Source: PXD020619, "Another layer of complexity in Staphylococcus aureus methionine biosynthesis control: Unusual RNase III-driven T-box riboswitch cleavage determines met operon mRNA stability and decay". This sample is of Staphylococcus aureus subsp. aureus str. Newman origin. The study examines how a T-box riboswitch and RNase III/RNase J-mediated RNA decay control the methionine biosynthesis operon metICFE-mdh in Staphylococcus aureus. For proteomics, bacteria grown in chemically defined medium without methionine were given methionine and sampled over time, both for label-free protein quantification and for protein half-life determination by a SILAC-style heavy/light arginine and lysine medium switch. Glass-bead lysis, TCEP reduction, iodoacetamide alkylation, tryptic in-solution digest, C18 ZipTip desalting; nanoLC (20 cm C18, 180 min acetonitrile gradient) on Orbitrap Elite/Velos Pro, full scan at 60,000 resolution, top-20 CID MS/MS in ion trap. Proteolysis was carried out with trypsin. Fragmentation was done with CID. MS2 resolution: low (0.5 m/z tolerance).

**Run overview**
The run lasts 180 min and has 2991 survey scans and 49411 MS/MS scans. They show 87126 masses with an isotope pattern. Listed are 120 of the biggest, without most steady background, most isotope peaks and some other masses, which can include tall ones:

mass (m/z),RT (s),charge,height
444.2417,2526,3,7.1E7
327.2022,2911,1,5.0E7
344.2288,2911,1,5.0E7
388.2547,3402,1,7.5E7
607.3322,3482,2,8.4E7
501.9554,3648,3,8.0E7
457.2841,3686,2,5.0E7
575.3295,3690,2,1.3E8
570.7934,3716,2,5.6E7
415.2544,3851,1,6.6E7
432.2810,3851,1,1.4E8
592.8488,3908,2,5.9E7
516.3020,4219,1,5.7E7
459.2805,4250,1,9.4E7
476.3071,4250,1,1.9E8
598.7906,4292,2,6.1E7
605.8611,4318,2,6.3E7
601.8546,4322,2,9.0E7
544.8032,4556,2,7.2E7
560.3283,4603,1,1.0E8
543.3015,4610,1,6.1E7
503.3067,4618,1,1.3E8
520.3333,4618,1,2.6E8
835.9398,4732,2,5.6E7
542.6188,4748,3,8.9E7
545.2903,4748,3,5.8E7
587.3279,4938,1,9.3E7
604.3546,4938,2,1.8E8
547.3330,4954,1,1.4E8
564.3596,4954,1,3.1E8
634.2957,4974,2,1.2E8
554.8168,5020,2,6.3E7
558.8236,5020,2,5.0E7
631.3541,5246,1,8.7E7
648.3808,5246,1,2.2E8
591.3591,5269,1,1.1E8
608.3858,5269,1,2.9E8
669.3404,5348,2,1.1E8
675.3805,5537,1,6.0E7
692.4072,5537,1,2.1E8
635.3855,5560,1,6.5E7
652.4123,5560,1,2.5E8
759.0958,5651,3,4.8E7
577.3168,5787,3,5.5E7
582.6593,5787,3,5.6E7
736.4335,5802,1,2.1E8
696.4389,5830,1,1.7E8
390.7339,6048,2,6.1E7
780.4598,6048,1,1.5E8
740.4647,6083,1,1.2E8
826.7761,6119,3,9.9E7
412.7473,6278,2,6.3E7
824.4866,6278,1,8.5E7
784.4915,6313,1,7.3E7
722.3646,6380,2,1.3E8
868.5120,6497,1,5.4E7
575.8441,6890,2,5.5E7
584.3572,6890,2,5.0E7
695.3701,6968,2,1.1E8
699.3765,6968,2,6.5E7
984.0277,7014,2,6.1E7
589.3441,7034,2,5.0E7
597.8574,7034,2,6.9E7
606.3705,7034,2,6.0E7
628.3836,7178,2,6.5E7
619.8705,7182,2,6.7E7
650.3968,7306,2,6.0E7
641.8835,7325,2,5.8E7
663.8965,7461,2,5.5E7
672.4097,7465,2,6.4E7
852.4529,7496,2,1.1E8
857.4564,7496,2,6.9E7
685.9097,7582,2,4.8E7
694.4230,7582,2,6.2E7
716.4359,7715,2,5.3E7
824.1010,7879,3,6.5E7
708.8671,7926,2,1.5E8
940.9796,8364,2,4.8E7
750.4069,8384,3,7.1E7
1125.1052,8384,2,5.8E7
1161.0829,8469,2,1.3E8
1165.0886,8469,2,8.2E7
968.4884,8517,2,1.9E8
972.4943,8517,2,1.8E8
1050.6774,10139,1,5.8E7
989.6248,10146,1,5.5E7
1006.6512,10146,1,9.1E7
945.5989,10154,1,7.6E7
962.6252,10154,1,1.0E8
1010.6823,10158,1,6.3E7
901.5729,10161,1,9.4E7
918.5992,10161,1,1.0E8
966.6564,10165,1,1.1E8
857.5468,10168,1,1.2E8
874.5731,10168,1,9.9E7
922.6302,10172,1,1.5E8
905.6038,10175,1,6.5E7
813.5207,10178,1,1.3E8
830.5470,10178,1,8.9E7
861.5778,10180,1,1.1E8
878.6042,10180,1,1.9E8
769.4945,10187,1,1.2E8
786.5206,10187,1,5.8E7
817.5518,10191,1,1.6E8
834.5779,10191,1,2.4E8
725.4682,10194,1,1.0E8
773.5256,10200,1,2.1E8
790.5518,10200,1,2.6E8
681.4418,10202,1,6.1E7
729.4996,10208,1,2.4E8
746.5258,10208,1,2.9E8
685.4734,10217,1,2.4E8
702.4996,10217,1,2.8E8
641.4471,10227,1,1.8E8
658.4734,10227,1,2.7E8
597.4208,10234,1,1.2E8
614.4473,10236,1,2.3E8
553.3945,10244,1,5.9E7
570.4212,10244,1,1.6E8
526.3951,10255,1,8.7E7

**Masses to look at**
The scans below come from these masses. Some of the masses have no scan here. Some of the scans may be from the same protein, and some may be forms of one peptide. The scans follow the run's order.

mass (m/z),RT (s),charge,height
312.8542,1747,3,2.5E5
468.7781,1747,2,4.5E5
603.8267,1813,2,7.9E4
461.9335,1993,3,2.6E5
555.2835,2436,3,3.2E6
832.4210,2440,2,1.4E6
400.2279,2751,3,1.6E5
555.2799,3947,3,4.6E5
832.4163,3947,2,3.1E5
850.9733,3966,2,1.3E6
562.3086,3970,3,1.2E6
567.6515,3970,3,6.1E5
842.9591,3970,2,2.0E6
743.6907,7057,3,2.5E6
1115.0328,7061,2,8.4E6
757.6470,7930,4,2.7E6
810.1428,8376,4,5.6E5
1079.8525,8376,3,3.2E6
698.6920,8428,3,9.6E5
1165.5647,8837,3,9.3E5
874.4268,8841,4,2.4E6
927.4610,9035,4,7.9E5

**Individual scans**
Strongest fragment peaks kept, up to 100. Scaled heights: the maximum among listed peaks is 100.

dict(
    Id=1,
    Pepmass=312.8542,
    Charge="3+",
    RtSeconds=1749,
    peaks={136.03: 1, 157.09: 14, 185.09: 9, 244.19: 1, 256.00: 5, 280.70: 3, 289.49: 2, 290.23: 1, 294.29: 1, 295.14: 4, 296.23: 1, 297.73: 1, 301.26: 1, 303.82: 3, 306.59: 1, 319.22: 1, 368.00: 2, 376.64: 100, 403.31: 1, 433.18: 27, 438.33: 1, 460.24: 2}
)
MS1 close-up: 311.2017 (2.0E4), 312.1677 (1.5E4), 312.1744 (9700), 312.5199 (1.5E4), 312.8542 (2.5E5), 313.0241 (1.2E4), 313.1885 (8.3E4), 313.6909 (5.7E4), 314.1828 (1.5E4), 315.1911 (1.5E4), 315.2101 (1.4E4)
Top candidate: ALDQAFK[Label:13C(6)15N(2)]K[Label:13C(6)15N(2)] (prob. 0.99)
Protein: Trigger factor (tig, P66934)
Annotated peaks:
376.64: y6(2+)
433.18: y7(2+)
157.09: a2
185.09: b2

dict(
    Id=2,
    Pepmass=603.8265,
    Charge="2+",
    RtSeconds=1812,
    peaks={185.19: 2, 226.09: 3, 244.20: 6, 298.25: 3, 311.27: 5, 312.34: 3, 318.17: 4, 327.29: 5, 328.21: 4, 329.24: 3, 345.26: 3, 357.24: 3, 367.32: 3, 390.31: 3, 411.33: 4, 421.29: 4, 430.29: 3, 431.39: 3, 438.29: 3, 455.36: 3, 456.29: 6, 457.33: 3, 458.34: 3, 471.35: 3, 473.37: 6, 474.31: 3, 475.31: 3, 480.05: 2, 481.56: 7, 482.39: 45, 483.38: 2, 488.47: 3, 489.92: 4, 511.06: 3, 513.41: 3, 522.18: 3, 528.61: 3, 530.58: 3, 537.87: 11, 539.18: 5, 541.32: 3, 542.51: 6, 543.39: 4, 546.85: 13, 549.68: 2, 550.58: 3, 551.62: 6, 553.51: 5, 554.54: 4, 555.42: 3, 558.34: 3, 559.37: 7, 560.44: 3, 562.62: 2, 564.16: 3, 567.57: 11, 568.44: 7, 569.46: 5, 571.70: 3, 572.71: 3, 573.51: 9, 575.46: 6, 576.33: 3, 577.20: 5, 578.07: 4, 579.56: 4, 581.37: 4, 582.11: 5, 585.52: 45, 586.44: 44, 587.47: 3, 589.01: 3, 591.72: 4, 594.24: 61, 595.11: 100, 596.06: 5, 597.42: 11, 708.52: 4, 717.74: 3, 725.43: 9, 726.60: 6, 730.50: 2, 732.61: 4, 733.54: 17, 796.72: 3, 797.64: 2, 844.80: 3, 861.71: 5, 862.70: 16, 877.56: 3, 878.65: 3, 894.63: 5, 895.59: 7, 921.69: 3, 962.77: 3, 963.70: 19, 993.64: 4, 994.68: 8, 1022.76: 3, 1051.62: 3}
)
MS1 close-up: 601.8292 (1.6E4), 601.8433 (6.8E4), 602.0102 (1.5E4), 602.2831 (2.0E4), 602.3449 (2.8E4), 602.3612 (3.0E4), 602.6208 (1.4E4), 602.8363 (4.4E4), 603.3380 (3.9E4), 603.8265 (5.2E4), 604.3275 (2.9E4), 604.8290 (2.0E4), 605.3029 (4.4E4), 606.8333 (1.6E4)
Top candidate: NETEK[Label:13C(6)15N(2)]DALIR[Label:13C(6)15N(4)] (prob. 0.99)
Protein: 8-oxo-dGTP diphosphatase (NWMN_2387, A0A0H3KAH9)
Annotated peaks:
595.11: prec-H2O(2+)
482.39: y4
963.70: y8
733.54: y6
862.70: y7
546.85: y9(2+)
597.42: y5
537.87: y9-H2O(2+)
725.43: b6
244.20: b2
456.29: b4-H2O
327.29: b3-H2O
411.33: y3
226.09: b2-H2O
298.25: y2
345.26: b3
185.19: y1
483.38: y4 M+1

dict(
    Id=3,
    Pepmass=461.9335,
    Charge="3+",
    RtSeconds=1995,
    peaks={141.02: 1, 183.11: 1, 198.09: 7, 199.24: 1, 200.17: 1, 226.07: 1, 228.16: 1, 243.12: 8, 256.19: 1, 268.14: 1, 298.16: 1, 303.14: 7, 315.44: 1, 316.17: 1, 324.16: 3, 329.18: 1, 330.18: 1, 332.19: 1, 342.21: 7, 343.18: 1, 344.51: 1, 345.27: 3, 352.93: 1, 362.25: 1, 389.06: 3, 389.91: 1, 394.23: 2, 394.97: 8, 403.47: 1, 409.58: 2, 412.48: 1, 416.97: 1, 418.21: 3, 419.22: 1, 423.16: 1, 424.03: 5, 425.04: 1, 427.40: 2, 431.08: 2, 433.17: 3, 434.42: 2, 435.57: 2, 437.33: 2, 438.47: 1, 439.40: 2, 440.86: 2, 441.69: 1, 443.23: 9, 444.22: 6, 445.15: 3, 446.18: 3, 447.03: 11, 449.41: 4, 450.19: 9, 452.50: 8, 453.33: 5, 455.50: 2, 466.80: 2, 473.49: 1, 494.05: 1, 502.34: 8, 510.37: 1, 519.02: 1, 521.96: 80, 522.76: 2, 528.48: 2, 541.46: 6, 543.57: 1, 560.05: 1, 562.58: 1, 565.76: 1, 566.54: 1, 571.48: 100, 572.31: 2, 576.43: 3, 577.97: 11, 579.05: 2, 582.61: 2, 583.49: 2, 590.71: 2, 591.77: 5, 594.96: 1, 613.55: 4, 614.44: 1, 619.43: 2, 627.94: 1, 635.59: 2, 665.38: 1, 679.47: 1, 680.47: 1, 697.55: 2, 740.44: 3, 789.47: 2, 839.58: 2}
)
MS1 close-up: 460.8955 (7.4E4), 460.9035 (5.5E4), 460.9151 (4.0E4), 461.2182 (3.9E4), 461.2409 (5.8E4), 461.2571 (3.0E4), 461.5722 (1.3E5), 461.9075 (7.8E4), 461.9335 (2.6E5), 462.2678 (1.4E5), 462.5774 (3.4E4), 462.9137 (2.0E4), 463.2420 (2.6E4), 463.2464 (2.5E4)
Top candidate: [Carbamidomethyl]-GKVPRPIFEQR (prob. 0.80)
Protein: Trigger factor (tig, P66934), if the peptide is right
Annotated peaks:
571.48: y9(2+)
521.96: y8(2+)
243.12: b2
342.21: b3
303.14: y2
541.46: b9(2+)
324.16: b3-H2O
439.40: b4

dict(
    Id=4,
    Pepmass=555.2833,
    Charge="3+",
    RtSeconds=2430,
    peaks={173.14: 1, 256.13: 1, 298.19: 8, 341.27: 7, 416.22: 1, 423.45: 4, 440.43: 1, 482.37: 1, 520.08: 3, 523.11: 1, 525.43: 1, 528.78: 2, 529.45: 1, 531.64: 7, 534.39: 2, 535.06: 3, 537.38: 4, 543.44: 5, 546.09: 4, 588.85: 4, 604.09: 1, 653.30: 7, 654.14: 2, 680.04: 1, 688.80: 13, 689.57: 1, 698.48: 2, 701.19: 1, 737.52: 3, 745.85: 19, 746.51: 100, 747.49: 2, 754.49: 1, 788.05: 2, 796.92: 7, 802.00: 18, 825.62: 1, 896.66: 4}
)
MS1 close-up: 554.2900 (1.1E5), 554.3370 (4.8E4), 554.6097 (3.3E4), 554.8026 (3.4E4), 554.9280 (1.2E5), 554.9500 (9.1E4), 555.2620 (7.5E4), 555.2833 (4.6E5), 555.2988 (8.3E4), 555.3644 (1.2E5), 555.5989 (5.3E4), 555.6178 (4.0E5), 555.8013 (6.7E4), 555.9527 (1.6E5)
Top candidate: ATDAENVEK[Label:13C(6)15N(2)]EEAITK[Label:13C(6)15N(2)] (prob. 0.99)
Protein: Trigger factor (tig, P66934)
Annotated peaks:
746.51: y13(2+)
688.80: y12(2+)
796.92: y14(2+)
653.30: y11(2+)
588.85: y10(2+)
737.52: y13-H2O(2+)

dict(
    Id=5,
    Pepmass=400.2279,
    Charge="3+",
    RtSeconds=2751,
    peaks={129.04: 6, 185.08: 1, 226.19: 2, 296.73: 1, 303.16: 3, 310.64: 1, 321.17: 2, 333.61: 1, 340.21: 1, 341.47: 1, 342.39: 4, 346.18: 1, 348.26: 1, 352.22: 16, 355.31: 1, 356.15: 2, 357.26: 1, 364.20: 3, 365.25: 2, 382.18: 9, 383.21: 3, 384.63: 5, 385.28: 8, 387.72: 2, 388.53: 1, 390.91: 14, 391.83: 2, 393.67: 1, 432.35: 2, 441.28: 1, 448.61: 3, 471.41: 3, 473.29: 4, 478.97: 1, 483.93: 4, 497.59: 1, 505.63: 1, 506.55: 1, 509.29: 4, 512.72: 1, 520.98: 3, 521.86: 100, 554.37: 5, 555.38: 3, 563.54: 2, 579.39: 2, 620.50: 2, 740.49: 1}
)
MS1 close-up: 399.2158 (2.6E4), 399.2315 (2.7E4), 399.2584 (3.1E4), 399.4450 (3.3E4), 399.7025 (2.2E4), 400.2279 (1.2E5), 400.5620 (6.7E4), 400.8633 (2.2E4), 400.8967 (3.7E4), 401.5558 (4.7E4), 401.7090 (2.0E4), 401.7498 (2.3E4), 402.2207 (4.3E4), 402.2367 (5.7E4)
Top candidate: [Carbamidomethyl]-VPRPIFEQR (prob. 0.85)
Protein: Trigger factor (tig, P66934)
Annotated peaks:
521.86: y8(2+)
382.18: a3
129.04: a1
384.63: b6(2+)
473.29: y7(2+)
303.16: y2
579.39: y4

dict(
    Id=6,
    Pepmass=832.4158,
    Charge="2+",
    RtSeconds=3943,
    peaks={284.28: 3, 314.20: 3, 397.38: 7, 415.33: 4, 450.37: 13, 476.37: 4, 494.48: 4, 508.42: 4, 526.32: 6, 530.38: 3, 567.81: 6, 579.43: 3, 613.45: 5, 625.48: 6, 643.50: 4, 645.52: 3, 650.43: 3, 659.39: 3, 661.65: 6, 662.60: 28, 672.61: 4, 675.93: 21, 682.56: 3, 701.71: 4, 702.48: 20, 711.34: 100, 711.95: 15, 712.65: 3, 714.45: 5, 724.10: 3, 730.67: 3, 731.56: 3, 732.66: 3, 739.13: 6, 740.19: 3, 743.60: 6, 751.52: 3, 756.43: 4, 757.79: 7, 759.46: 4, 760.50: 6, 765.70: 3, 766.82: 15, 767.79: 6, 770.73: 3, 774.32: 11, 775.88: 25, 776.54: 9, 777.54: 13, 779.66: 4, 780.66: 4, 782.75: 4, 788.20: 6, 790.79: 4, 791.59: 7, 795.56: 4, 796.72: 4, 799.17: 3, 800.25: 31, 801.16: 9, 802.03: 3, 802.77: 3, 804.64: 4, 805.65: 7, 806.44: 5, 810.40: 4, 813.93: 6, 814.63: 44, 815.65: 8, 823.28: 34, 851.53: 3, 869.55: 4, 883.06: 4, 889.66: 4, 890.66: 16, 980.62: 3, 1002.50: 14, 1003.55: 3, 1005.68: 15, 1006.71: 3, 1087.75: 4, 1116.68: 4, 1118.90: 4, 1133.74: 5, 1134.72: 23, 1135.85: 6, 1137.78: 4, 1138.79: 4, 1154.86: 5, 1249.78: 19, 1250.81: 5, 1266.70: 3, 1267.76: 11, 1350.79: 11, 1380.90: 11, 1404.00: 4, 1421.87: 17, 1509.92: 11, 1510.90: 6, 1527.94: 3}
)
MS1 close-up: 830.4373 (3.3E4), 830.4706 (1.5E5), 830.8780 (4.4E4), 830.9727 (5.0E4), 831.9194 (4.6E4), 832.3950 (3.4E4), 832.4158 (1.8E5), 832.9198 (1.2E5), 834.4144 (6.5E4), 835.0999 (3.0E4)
Top candidate: IEATDEDIDK[Label:13C(6)15N(2)]ELEK[Label:13C(6)15N(2)] (prob. 0.99)
Protein: Trigger factor (tig, P66934)
Annotated peaks:
711.34: y12(2+)
823.28: prec-H2O(2+)
662.60: y5
775.88: y13(2+)
1134.72: y9
675.93: y11(2+)
702.48: y12-H2O(2+)
1249.78: y10
1421.87: y12
890.66: y7
1005.68: y8
1002.50: b9
777.54: y6
1509.92: b13
1380.90: b12
1267.76: b11
774.32: b7
1350.79: y11
1135.85: y9 M+1
1510.90: b13 M+1
760.50: y6-NH3
1116.68: y9-H2O
869.55: b8-H2O
508.42: y4-H2O
415.33: b4
756.43: b7-H2O
645.52: y5-NH3
1003.55: b9 M+1
1006.71: y8 M+1
284.28: y2
530.38: b5
659.39: b6

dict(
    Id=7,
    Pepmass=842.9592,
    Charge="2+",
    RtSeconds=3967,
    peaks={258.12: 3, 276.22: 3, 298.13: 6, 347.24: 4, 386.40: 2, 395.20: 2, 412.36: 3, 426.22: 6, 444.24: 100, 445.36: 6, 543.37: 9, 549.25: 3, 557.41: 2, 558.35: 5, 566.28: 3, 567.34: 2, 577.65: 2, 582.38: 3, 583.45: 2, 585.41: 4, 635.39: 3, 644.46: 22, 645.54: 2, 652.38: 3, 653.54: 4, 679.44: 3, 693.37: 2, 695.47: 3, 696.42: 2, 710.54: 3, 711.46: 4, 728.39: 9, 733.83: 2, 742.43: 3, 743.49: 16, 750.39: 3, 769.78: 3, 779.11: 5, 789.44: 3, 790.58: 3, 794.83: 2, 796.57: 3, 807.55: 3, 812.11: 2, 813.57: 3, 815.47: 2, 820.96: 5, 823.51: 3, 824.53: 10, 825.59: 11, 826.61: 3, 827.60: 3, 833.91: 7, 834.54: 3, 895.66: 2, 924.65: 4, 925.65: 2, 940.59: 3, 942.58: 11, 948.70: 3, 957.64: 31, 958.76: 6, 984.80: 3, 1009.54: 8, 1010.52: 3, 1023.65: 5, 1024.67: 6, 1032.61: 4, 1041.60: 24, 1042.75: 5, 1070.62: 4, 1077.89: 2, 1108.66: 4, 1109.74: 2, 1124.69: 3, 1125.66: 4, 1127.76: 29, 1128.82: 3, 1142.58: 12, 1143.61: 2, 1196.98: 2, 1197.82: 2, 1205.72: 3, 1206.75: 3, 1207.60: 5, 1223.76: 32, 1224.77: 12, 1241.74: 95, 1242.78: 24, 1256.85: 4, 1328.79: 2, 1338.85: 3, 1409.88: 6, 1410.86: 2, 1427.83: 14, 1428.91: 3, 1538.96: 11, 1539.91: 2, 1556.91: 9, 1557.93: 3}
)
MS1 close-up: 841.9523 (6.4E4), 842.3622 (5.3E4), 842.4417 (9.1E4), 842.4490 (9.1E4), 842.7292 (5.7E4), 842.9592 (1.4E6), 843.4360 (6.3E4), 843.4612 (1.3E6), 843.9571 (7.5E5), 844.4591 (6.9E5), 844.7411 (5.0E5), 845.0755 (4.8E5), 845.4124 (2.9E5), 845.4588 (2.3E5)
Top candidate: KEGNEGLLTVTVPAEK (prob. 0.99)
Protein: Trigger factor (tig, P66934)
Annotated peaks:
444.24: y4
1241.74: b12
1223.76: b12-H2O
957.64: y9
1127.76: y11
1041.60: b10
1242.78: b12 M+1
644.46: y6
743.49: y7
1427.83: y14
1224.77: b12-H2O M+1
1142.58: b11
1538.96: b15
942.58: b9
824.53: b8-NH3
543.37: y5
1556.91: y15
728.39: b7
445.36: y4 M+1
958.76: y9 M+1
1024.67: b10-NH3
298.13: b3-NH3
1023.65: b10-H2O
558.35: b5
1042.75: b10 M+1
1256.85: y12
1070.62: y10
347.24: y3
711.46: b7-NH3
1125.66: b11-NH3
1557.93: y15 M+1
1124.69: b11-H2O
1338.85: b13
1128.82: y11 M+1
276.22: y2
940.59: y9-NH3
1428.91: y14 M+1
823.51: b8-H2O
1143.61: b11 M+1
645.54: y6 M+1

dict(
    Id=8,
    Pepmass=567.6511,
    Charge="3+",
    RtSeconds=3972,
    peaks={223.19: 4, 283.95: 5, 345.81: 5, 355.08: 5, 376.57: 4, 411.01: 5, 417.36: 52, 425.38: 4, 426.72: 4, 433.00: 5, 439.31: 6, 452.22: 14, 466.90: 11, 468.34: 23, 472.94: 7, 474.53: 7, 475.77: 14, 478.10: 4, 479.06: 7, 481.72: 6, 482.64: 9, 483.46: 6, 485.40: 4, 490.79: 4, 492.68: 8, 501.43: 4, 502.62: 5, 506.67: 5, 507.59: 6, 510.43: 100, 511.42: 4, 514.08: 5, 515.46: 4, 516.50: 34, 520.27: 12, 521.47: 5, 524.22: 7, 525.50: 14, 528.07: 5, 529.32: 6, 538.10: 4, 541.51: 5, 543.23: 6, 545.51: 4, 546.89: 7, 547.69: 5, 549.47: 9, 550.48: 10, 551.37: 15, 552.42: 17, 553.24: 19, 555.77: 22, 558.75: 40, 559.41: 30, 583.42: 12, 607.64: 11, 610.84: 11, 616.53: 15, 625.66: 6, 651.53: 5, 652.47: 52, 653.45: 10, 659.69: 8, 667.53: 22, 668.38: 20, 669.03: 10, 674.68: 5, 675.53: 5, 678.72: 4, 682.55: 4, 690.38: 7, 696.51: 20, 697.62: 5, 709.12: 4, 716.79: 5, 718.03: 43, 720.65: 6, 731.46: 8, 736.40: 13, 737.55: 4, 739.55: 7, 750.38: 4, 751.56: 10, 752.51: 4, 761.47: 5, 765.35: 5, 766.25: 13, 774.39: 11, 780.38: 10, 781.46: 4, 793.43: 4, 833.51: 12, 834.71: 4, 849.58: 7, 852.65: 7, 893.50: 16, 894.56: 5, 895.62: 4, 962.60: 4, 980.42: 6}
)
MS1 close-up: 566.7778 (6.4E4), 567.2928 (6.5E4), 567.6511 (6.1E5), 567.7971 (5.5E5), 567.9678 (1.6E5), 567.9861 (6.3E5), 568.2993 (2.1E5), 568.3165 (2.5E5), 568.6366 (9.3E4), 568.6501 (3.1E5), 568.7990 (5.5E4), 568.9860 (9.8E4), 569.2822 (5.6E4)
Top candidate: K[Label:13C(6)15N(2)]EGNEGLLTVTVPAEK[Label:13C(6)15N(2)] (prob. 0.99)
Protein: Trigger factor (tig, P66934)
Annotated peaks:
652.47: y6
718.03: y14(2+)
516.50: b10-H2O(2+)
616.53: b12-H2O(2+)
551.37: y5
525.50: b10(2+)
452.22: y4
475.77: b9(2+)
736.40: b7
466.90: b9-H2O(2+)
653.45: y6 M+1
751.56: y7
849.58: b8
852.65: y8
737.55: b7 M+1
752.51: y7 M+1

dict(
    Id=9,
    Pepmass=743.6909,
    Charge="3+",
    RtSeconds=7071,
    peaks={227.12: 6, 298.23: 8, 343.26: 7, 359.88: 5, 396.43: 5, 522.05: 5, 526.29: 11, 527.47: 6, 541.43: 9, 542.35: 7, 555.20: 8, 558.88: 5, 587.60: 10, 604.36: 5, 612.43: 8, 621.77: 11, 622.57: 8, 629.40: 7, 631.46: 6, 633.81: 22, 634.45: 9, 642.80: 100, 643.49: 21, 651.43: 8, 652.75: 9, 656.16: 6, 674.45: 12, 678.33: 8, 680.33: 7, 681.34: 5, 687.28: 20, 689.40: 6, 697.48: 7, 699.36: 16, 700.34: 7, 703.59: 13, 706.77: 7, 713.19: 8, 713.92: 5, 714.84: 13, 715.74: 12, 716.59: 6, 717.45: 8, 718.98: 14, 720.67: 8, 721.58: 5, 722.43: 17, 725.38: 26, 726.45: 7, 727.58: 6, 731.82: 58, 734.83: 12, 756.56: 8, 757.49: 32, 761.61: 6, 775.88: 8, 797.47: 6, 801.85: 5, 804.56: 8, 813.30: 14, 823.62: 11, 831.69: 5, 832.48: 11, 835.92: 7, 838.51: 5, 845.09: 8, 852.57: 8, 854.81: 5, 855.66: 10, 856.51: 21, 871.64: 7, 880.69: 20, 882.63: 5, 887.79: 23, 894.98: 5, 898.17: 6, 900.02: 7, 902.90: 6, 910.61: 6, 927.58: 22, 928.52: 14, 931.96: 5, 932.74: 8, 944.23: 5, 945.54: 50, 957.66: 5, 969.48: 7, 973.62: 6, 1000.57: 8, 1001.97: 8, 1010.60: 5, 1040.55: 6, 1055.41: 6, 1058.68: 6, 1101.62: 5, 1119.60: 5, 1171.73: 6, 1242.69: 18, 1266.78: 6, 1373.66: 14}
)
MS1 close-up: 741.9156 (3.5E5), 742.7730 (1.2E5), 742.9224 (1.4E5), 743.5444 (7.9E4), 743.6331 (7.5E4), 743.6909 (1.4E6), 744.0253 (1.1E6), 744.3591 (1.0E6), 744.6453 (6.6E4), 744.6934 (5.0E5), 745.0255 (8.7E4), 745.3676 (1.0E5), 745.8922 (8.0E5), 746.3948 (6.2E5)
Top candidate: ATDNTTIDIPEAMVNTELDR[Label:13C(6)15N(4)] (prob. 0.99)
Protein: Trigger factor (tig, P66934)
Annotated peaks:
642.80: y11(2+)
945.54: b9
757.49: y6
927.58: b9-H2O
643.49: y5
856.51: y7
687.28: b13(2+)
1242.69: b12
699.36: y12(2+) or b7-H2O
1373.66: b13
813.30: y14(2+)
621.77: b12(2+)
832.48: b8
678.33: b13-H2O(2+)
717.45: b7
1040.55: y9-H2O
1171.73: b11
1058.68: y9
838.51: y7-H2O
604.36: b6

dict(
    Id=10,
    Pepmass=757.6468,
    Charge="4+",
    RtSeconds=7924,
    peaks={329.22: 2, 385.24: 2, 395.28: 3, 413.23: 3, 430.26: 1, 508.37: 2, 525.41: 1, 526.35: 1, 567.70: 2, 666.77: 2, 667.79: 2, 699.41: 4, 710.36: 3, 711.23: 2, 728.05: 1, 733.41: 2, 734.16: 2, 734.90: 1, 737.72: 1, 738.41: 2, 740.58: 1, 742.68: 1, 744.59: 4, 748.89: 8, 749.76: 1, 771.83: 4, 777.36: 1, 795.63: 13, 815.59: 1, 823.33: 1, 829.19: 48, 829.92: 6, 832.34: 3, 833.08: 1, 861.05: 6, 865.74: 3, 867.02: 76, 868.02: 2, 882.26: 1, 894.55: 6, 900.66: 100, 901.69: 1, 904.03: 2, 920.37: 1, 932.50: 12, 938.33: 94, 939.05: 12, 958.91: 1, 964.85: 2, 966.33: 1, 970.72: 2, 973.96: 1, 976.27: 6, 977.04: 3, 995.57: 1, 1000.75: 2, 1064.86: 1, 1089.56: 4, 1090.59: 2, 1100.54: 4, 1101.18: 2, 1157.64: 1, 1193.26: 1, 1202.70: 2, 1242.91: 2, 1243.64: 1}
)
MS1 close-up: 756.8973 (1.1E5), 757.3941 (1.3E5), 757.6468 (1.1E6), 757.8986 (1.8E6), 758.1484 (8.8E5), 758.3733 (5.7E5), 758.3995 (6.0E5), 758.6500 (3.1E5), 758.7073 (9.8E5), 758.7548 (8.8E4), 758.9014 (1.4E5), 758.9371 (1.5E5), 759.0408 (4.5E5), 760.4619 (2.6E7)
Top candidate: TNLTLTAIAEAEK[Label:13C(6)15N(2)]IEATDEDIDK[Label:13C(6)15N(2)]ELEK[Label:13C(6)15N(2)] (prob. 0.99)
Protein: Trigger factor (tig, P66934)
Annotated peaks:
900.66: y15(2+)
938.33: y25(3+)
867.02: y23(3+)
829.19: y22(3+)
795.63: y21(3+) or b15-NH3(2+)
932.50: y25-H2O(3+) or y25-NH3(3+)
976.27: y26(3+)
771.83: y20(3+)
1100.54: y19(2+)
832.34: y14(2+)
413.23: b4-NH3
567.70: y9(2+)
734.16: y19(3+)
508.37: y4-H2O
329.22: b3

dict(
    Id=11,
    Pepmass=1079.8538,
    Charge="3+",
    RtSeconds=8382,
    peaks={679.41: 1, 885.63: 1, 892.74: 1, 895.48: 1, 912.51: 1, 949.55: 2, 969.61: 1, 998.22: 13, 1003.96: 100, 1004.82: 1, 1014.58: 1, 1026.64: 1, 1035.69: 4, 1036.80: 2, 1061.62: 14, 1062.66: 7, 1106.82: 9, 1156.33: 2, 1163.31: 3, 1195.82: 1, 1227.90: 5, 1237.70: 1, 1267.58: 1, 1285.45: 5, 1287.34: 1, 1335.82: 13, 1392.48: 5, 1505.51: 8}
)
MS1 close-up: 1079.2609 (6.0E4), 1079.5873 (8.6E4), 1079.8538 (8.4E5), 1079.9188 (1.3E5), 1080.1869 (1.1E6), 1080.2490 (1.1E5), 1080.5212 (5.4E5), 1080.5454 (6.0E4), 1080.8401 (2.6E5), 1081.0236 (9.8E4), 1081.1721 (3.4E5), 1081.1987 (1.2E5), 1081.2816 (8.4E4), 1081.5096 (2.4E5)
Top candidate: EVPELTDEIANELDAEANTVDEYK[Label:13C(6)15N(2)]ENLR[Label:13C(6)15N(4)] (prob. 0.90)
Protein: Trigger factor (tig, P66934)
Annotated peaks:
1003.96: y26(3+)
998.22: y26-H2O(3+) or y26-NH3(3+)
1335.82: y23(2+)
1106.82: y19(2+)
1505.51: y26(2+)
1227.90: y21(2+)
1285.45: y22(2+)
1392.48: y24(2+)
1163.31: y20(2+)
949.55: y16(2+)

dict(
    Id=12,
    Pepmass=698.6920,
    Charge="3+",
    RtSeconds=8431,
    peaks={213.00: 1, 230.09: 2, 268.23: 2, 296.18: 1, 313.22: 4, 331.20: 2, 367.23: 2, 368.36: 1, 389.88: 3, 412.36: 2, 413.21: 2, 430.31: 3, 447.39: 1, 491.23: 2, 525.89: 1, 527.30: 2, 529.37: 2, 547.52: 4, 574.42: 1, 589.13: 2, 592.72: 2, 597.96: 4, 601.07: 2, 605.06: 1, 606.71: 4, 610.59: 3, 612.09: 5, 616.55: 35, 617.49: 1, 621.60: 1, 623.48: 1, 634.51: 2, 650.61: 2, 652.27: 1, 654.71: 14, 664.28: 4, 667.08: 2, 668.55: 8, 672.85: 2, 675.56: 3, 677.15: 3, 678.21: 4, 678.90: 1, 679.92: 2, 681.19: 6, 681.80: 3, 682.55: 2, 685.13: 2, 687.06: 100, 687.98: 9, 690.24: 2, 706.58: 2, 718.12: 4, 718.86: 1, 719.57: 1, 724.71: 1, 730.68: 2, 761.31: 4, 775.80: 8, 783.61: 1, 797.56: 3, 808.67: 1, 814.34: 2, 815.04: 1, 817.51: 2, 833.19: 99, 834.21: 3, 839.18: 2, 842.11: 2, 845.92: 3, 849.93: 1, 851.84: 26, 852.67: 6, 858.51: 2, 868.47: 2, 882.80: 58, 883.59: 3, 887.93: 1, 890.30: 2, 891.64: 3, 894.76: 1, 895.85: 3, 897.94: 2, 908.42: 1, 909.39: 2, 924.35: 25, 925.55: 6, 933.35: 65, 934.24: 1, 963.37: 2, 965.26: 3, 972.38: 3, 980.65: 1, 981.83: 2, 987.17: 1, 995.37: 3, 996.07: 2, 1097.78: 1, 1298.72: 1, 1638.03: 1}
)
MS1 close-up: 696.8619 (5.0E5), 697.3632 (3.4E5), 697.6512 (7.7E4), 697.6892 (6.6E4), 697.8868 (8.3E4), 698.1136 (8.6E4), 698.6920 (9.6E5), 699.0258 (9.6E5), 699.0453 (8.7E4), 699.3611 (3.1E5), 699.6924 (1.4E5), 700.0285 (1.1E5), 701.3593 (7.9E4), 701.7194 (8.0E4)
Top candidate: DNTVDDVIELSDKLYNLK (prob. 0.99)
Protein: Uncharacterized protein (NWMN_1398, A0A0H3KCU1)
Annotated peaks:
833.19: y14(2+)
933.35: y16(2+)
882.80: y15(2+)
616.55: y16-H2O(3+)
851.84: b15-H2O(2+)
924.35: y16-H2O(2+) or y16-NH3(2+)
654.71: y17-H2O(3+) or y17-NH3(3+)
668.55: y11(2+)
775.80: y13(2+)
612.09: y10(2+)
718.12: y12(2+)
547.52: y9(2+)
313.22: b3-H2O
389.88: y6(2+)
430.31: b4

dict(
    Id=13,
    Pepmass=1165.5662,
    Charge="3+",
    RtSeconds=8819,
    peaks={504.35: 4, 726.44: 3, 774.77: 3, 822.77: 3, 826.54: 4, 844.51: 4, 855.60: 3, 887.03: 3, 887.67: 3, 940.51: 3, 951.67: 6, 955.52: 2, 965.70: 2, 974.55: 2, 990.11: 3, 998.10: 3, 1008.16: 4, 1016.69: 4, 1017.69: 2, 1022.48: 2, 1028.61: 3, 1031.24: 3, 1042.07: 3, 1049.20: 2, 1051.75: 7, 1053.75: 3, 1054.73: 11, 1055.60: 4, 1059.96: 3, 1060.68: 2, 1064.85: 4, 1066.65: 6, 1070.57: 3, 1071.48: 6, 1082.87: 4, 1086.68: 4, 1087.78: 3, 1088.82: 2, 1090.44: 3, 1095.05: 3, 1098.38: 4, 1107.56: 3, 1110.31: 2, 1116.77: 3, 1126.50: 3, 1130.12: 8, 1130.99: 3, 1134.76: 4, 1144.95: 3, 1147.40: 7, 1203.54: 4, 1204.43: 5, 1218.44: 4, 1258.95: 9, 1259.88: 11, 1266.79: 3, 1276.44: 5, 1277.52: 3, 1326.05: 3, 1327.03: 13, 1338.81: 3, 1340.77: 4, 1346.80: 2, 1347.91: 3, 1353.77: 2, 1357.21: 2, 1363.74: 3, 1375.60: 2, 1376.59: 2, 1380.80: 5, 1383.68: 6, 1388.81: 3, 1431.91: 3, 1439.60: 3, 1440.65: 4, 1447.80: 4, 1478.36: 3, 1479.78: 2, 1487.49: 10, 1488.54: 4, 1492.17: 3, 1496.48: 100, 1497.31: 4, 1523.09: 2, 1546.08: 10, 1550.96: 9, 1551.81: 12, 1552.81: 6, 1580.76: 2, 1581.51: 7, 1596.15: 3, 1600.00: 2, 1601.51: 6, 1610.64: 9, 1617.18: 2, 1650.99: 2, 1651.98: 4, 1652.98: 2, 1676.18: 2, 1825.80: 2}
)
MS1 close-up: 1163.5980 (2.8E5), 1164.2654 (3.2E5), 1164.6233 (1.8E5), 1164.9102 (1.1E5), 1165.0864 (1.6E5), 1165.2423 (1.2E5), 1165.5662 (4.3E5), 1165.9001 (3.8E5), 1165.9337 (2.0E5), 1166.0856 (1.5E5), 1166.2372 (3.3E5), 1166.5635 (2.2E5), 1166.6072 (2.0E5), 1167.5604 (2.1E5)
Top candidate: FKEVPELTDEIANELDAEANTVDEYKENLR (prob. 0.99)
Protein: Trigger factor (tig, P66934)
Annotated peaks:
1496.48: y26(2+)
1327.03: y23(2+)
1546.08: y27(2+)
1487.49: y26-H2O(2+)
1610.64: y28(2+)
1066.65: y8
951.67: y7
1380.80: y11
504.35: b4
1447.80: y25(2+)
1266.79: y10
1580.76: y13

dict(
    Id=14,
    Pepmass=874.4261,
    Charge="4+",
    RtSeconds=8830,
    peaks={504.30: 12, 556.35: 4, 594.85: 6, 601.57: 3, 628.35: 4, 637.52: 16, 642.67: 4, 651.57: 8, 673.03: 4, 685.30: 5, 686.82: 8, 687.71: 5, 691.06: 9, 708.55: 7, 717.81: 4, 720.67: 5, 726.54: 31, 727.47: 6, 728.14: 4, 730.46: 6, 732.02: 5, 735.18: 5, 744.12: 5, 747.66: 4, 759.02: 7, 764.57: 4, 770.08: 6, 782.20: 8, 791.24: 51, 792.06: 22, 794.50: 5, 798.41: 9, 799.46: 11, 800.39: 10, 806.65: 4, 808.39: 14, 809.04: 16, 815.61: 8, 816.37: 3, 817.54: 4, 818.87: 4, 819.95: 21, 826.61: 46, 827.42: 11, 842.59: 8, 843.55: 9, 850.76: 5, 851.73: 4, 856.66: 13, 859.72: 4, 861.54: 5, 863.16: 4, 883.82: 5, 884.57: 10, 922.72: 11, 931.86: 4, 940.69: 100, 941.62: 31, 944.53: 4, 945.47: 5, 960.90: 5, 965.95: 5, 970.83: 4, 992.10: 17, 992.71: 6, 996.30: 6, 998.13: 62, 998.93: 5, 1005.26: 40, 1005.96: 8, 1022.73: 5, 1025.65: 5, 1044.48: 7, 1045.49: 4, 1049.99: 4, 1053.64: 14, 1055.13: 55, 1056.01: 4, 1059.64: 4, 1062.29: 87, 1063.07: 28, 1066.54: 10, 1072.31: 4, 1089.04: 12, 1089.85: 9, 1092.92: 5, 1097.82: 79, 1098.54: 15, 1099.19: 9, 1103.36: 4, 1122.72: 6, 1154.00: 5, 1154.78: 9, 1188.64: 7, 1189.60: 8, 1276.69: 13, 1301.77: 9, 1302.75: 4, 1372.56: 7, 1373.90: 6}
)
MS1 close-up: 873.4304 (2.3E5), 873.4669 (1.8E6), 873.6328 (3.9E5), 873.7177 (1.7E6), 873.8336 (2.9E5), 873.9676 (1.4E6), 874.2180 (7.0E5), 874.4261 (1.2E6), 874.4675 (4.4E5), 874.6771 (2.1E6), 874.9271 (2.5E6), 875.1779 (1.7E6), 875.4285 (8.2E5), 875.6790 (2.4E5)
Top candidate: FKEVPELTDEIANELDAEANTVDEYKENLR (prob. 0.99)
Protein: Trigger factor (tig, P66934)
Annotated peaks:
940.69: y16(2+)
1062.29: y18(2+)
1097.82: y19(2+)
998.13: y26(3+)
791.24: y13(2+)
826.61: y14(2+)
1005.26: y17(2+)
726.54: y12(2+)
808.39: b14(2+)
504.30: b4
922.72: b16(2+) or y24(3+)
1066.54: y8
843.55: b7
691.06: y11(2+)
1301.77: b11
1188.64: b10
1372.56: b12
730.46: b6
1302.75: b11 M+1
944.53: b8
1059.64: b9

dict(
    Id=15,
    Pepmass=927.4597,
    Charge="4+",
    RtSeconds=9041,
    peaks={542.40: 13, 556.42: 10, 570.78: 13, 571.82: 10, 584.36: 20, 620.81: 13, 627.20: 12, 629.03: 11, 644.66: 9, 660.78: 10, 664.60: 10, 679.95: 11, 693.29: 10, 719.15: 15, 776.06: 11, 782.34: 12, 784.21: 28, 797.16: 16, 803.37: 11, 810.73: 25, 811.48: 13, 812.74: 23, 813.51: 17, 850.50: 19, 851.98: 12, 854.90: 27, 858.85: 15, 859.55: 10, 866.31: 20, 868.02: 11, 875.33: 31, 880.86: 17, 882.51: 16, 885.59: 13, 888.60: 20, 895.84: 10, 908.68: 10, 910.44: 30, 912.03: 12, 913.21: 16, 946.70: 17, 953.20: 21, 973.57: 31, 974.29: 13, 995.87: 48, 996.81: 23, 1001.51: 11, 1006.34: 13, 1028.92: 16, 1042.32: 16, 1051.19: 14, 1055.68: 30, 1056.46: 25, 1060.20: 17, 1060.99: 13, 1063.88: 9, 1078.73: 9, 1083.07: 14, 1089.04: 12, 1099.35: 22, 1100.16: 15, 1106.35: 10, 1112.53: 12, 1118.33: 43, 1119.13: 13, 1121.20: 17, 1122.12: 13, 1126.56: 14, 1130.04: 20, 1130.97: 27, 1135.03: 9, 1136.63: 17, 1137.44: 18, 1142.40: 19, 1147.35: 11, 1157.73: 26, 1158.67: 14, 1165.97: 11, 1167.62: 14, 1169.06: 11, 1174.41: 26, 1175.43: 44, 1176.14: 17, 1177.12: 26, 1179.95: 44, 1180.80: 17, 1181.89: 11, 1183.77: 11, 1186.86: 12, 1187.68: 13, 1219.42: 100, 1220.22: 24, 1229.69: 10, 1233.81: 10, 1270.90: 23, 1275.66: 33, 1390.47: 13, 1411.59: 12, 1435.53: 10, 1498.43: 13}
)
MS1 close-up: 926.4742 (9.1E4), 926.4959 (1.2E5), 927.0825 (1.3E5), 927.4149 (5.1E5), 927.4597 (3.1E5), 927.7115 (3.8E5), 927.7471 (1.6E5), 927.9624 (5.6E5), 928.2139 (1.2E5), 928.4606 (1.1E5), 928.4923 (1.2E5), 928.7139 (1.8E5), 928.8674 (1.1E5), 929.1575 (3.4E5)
Top candidate: GLEIEKQETELSDDELQEAIDHSLGHLAEMVVK picked at isotope +1 (prob. 0.70) / GLEIEKQETELSDDELQ[Deamidated]EAIDHSLGHLAEMVVK (prob. 0.15)
Either deamidation, or the instrument picked a heavier isotope.
Protein: Trigger factor (tig, P66934)
Annotated peaks under the best match:
995.87: y18(2+)
1175.43: y21(2+)
973.57: b26(3+)
875.33: y16(2+)
1060.20: y19(2+)
1390.47: y25(2+) or b25(2+)
542.40: b5
1183.77: y11

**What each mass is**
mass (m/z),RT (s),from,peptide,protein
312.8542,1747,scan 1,ALDQAFK[Label:13C(6)15N(2)]K[Label:13C(6)15N(2)],tig
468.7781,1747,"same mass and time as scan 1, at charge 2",ALDQAFK[Label:13C(6)15N(2)]K[Label:13C(6)15N(2)],tig
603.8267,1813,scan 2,NETEK[Label:13C(6)15N(2)]DALIR[Label:13C(6)15N(4)],8-oxo-dGTP diphosphatase (A0A0H3KAH9)
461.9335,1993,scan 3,[Carbamidomethyl]-GKVPRPIFEQR (uncertain),"tig, if the peptide is right"
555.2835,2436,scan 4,ATDAENVEK[Label:13C(6)15N(2)]EEAITK[Label:13C(6)15N(2)],tig
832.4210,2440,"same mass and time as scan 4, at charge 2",ATDAENVEK[Label:13C(6)15N(2)]EEAITK[Label:13C(6)15N(2)],tig
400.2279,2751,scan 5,[Carbamidomethyl]-VPRPIFEQR,tig
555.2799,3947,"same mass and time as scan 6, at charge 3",IEATDEDIDK[Label:13C(6)15N(2)]ELEK[Label:13C(6)15N(2)],tig
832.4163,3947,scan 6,IEATDEDIDK[Label:13C(6)15N(2)]ELEK[Label:13C(6)15N(2)],tig
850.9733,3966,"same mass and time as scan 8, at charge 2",K[Label:13C(6)15N(2)]EGNEGLLTVTVPAEK[Label:13C(6)15N(2)],tig
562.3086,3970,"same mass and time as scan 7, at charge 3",KEGNEGLLTVTVPAEK,tig
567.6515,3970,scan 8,K[Label:13C(6)15N(2)]EGNEGLLTVTVPAEK[Label:13C(6)15N(2)],tig
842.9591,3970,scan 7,KEGNEGLLTVTVPAEK,tig
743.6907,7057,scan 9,ATDNTTIDIPEAMVNTELDR[Label:13C(6)15N(4)],tig
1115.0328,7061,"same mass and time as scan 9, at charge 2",ATDNTTIDIPEAMVNTELDR[Label:13C(6)15N(4)],tig
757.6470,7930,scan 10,TNLTLTAIAEAEK[Label:13C(6)15N(2)]IEATDEDIDK[Label:13C(6)15N(2)]ELEK[Label:13C(6)15N(2)],tig
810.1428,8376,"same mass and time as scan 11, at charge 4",EVPELTDEIANELDAEANTVDEYK[Label:13C(6)15N(2)]ENLR[Label:13C(6)15N(4)],tig
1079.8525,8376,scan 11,EVPELTDEIANELDAEANTVDEYK[Label:13C(6)15N(2)]ENLR[Label:13C(6)15N(4)],tig
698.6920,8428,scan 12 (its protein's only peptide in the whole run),DNTVDDVIELSDKLYNLK,Uncharacterized protein (A0A0H3KCU1) (rests on one peptide)
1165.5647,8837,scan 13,FKEVPELTDEIANELDAEANTVDEYKENLR,tig
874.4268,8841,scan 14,FKEVPELTDEIANELDAEANTVDEYKENLR,tig
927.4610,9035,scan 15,GLEIEKQETELSDDELQEAIDHSLGHLAEMVVK picked at isotope +1 (uncertain),tig

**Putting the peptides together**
- Scans 1, 4, 5, 6, 7, 8, 9, 10, 11, 13, 14 and 15: 10 peptides of Trigger factor (tig, P66934). These scans cover residues 8-23, 27-34, 49-57, 123-155, 244-273, 281-315 and 359-385 of its 433 residues. Scan 3 may belong here too.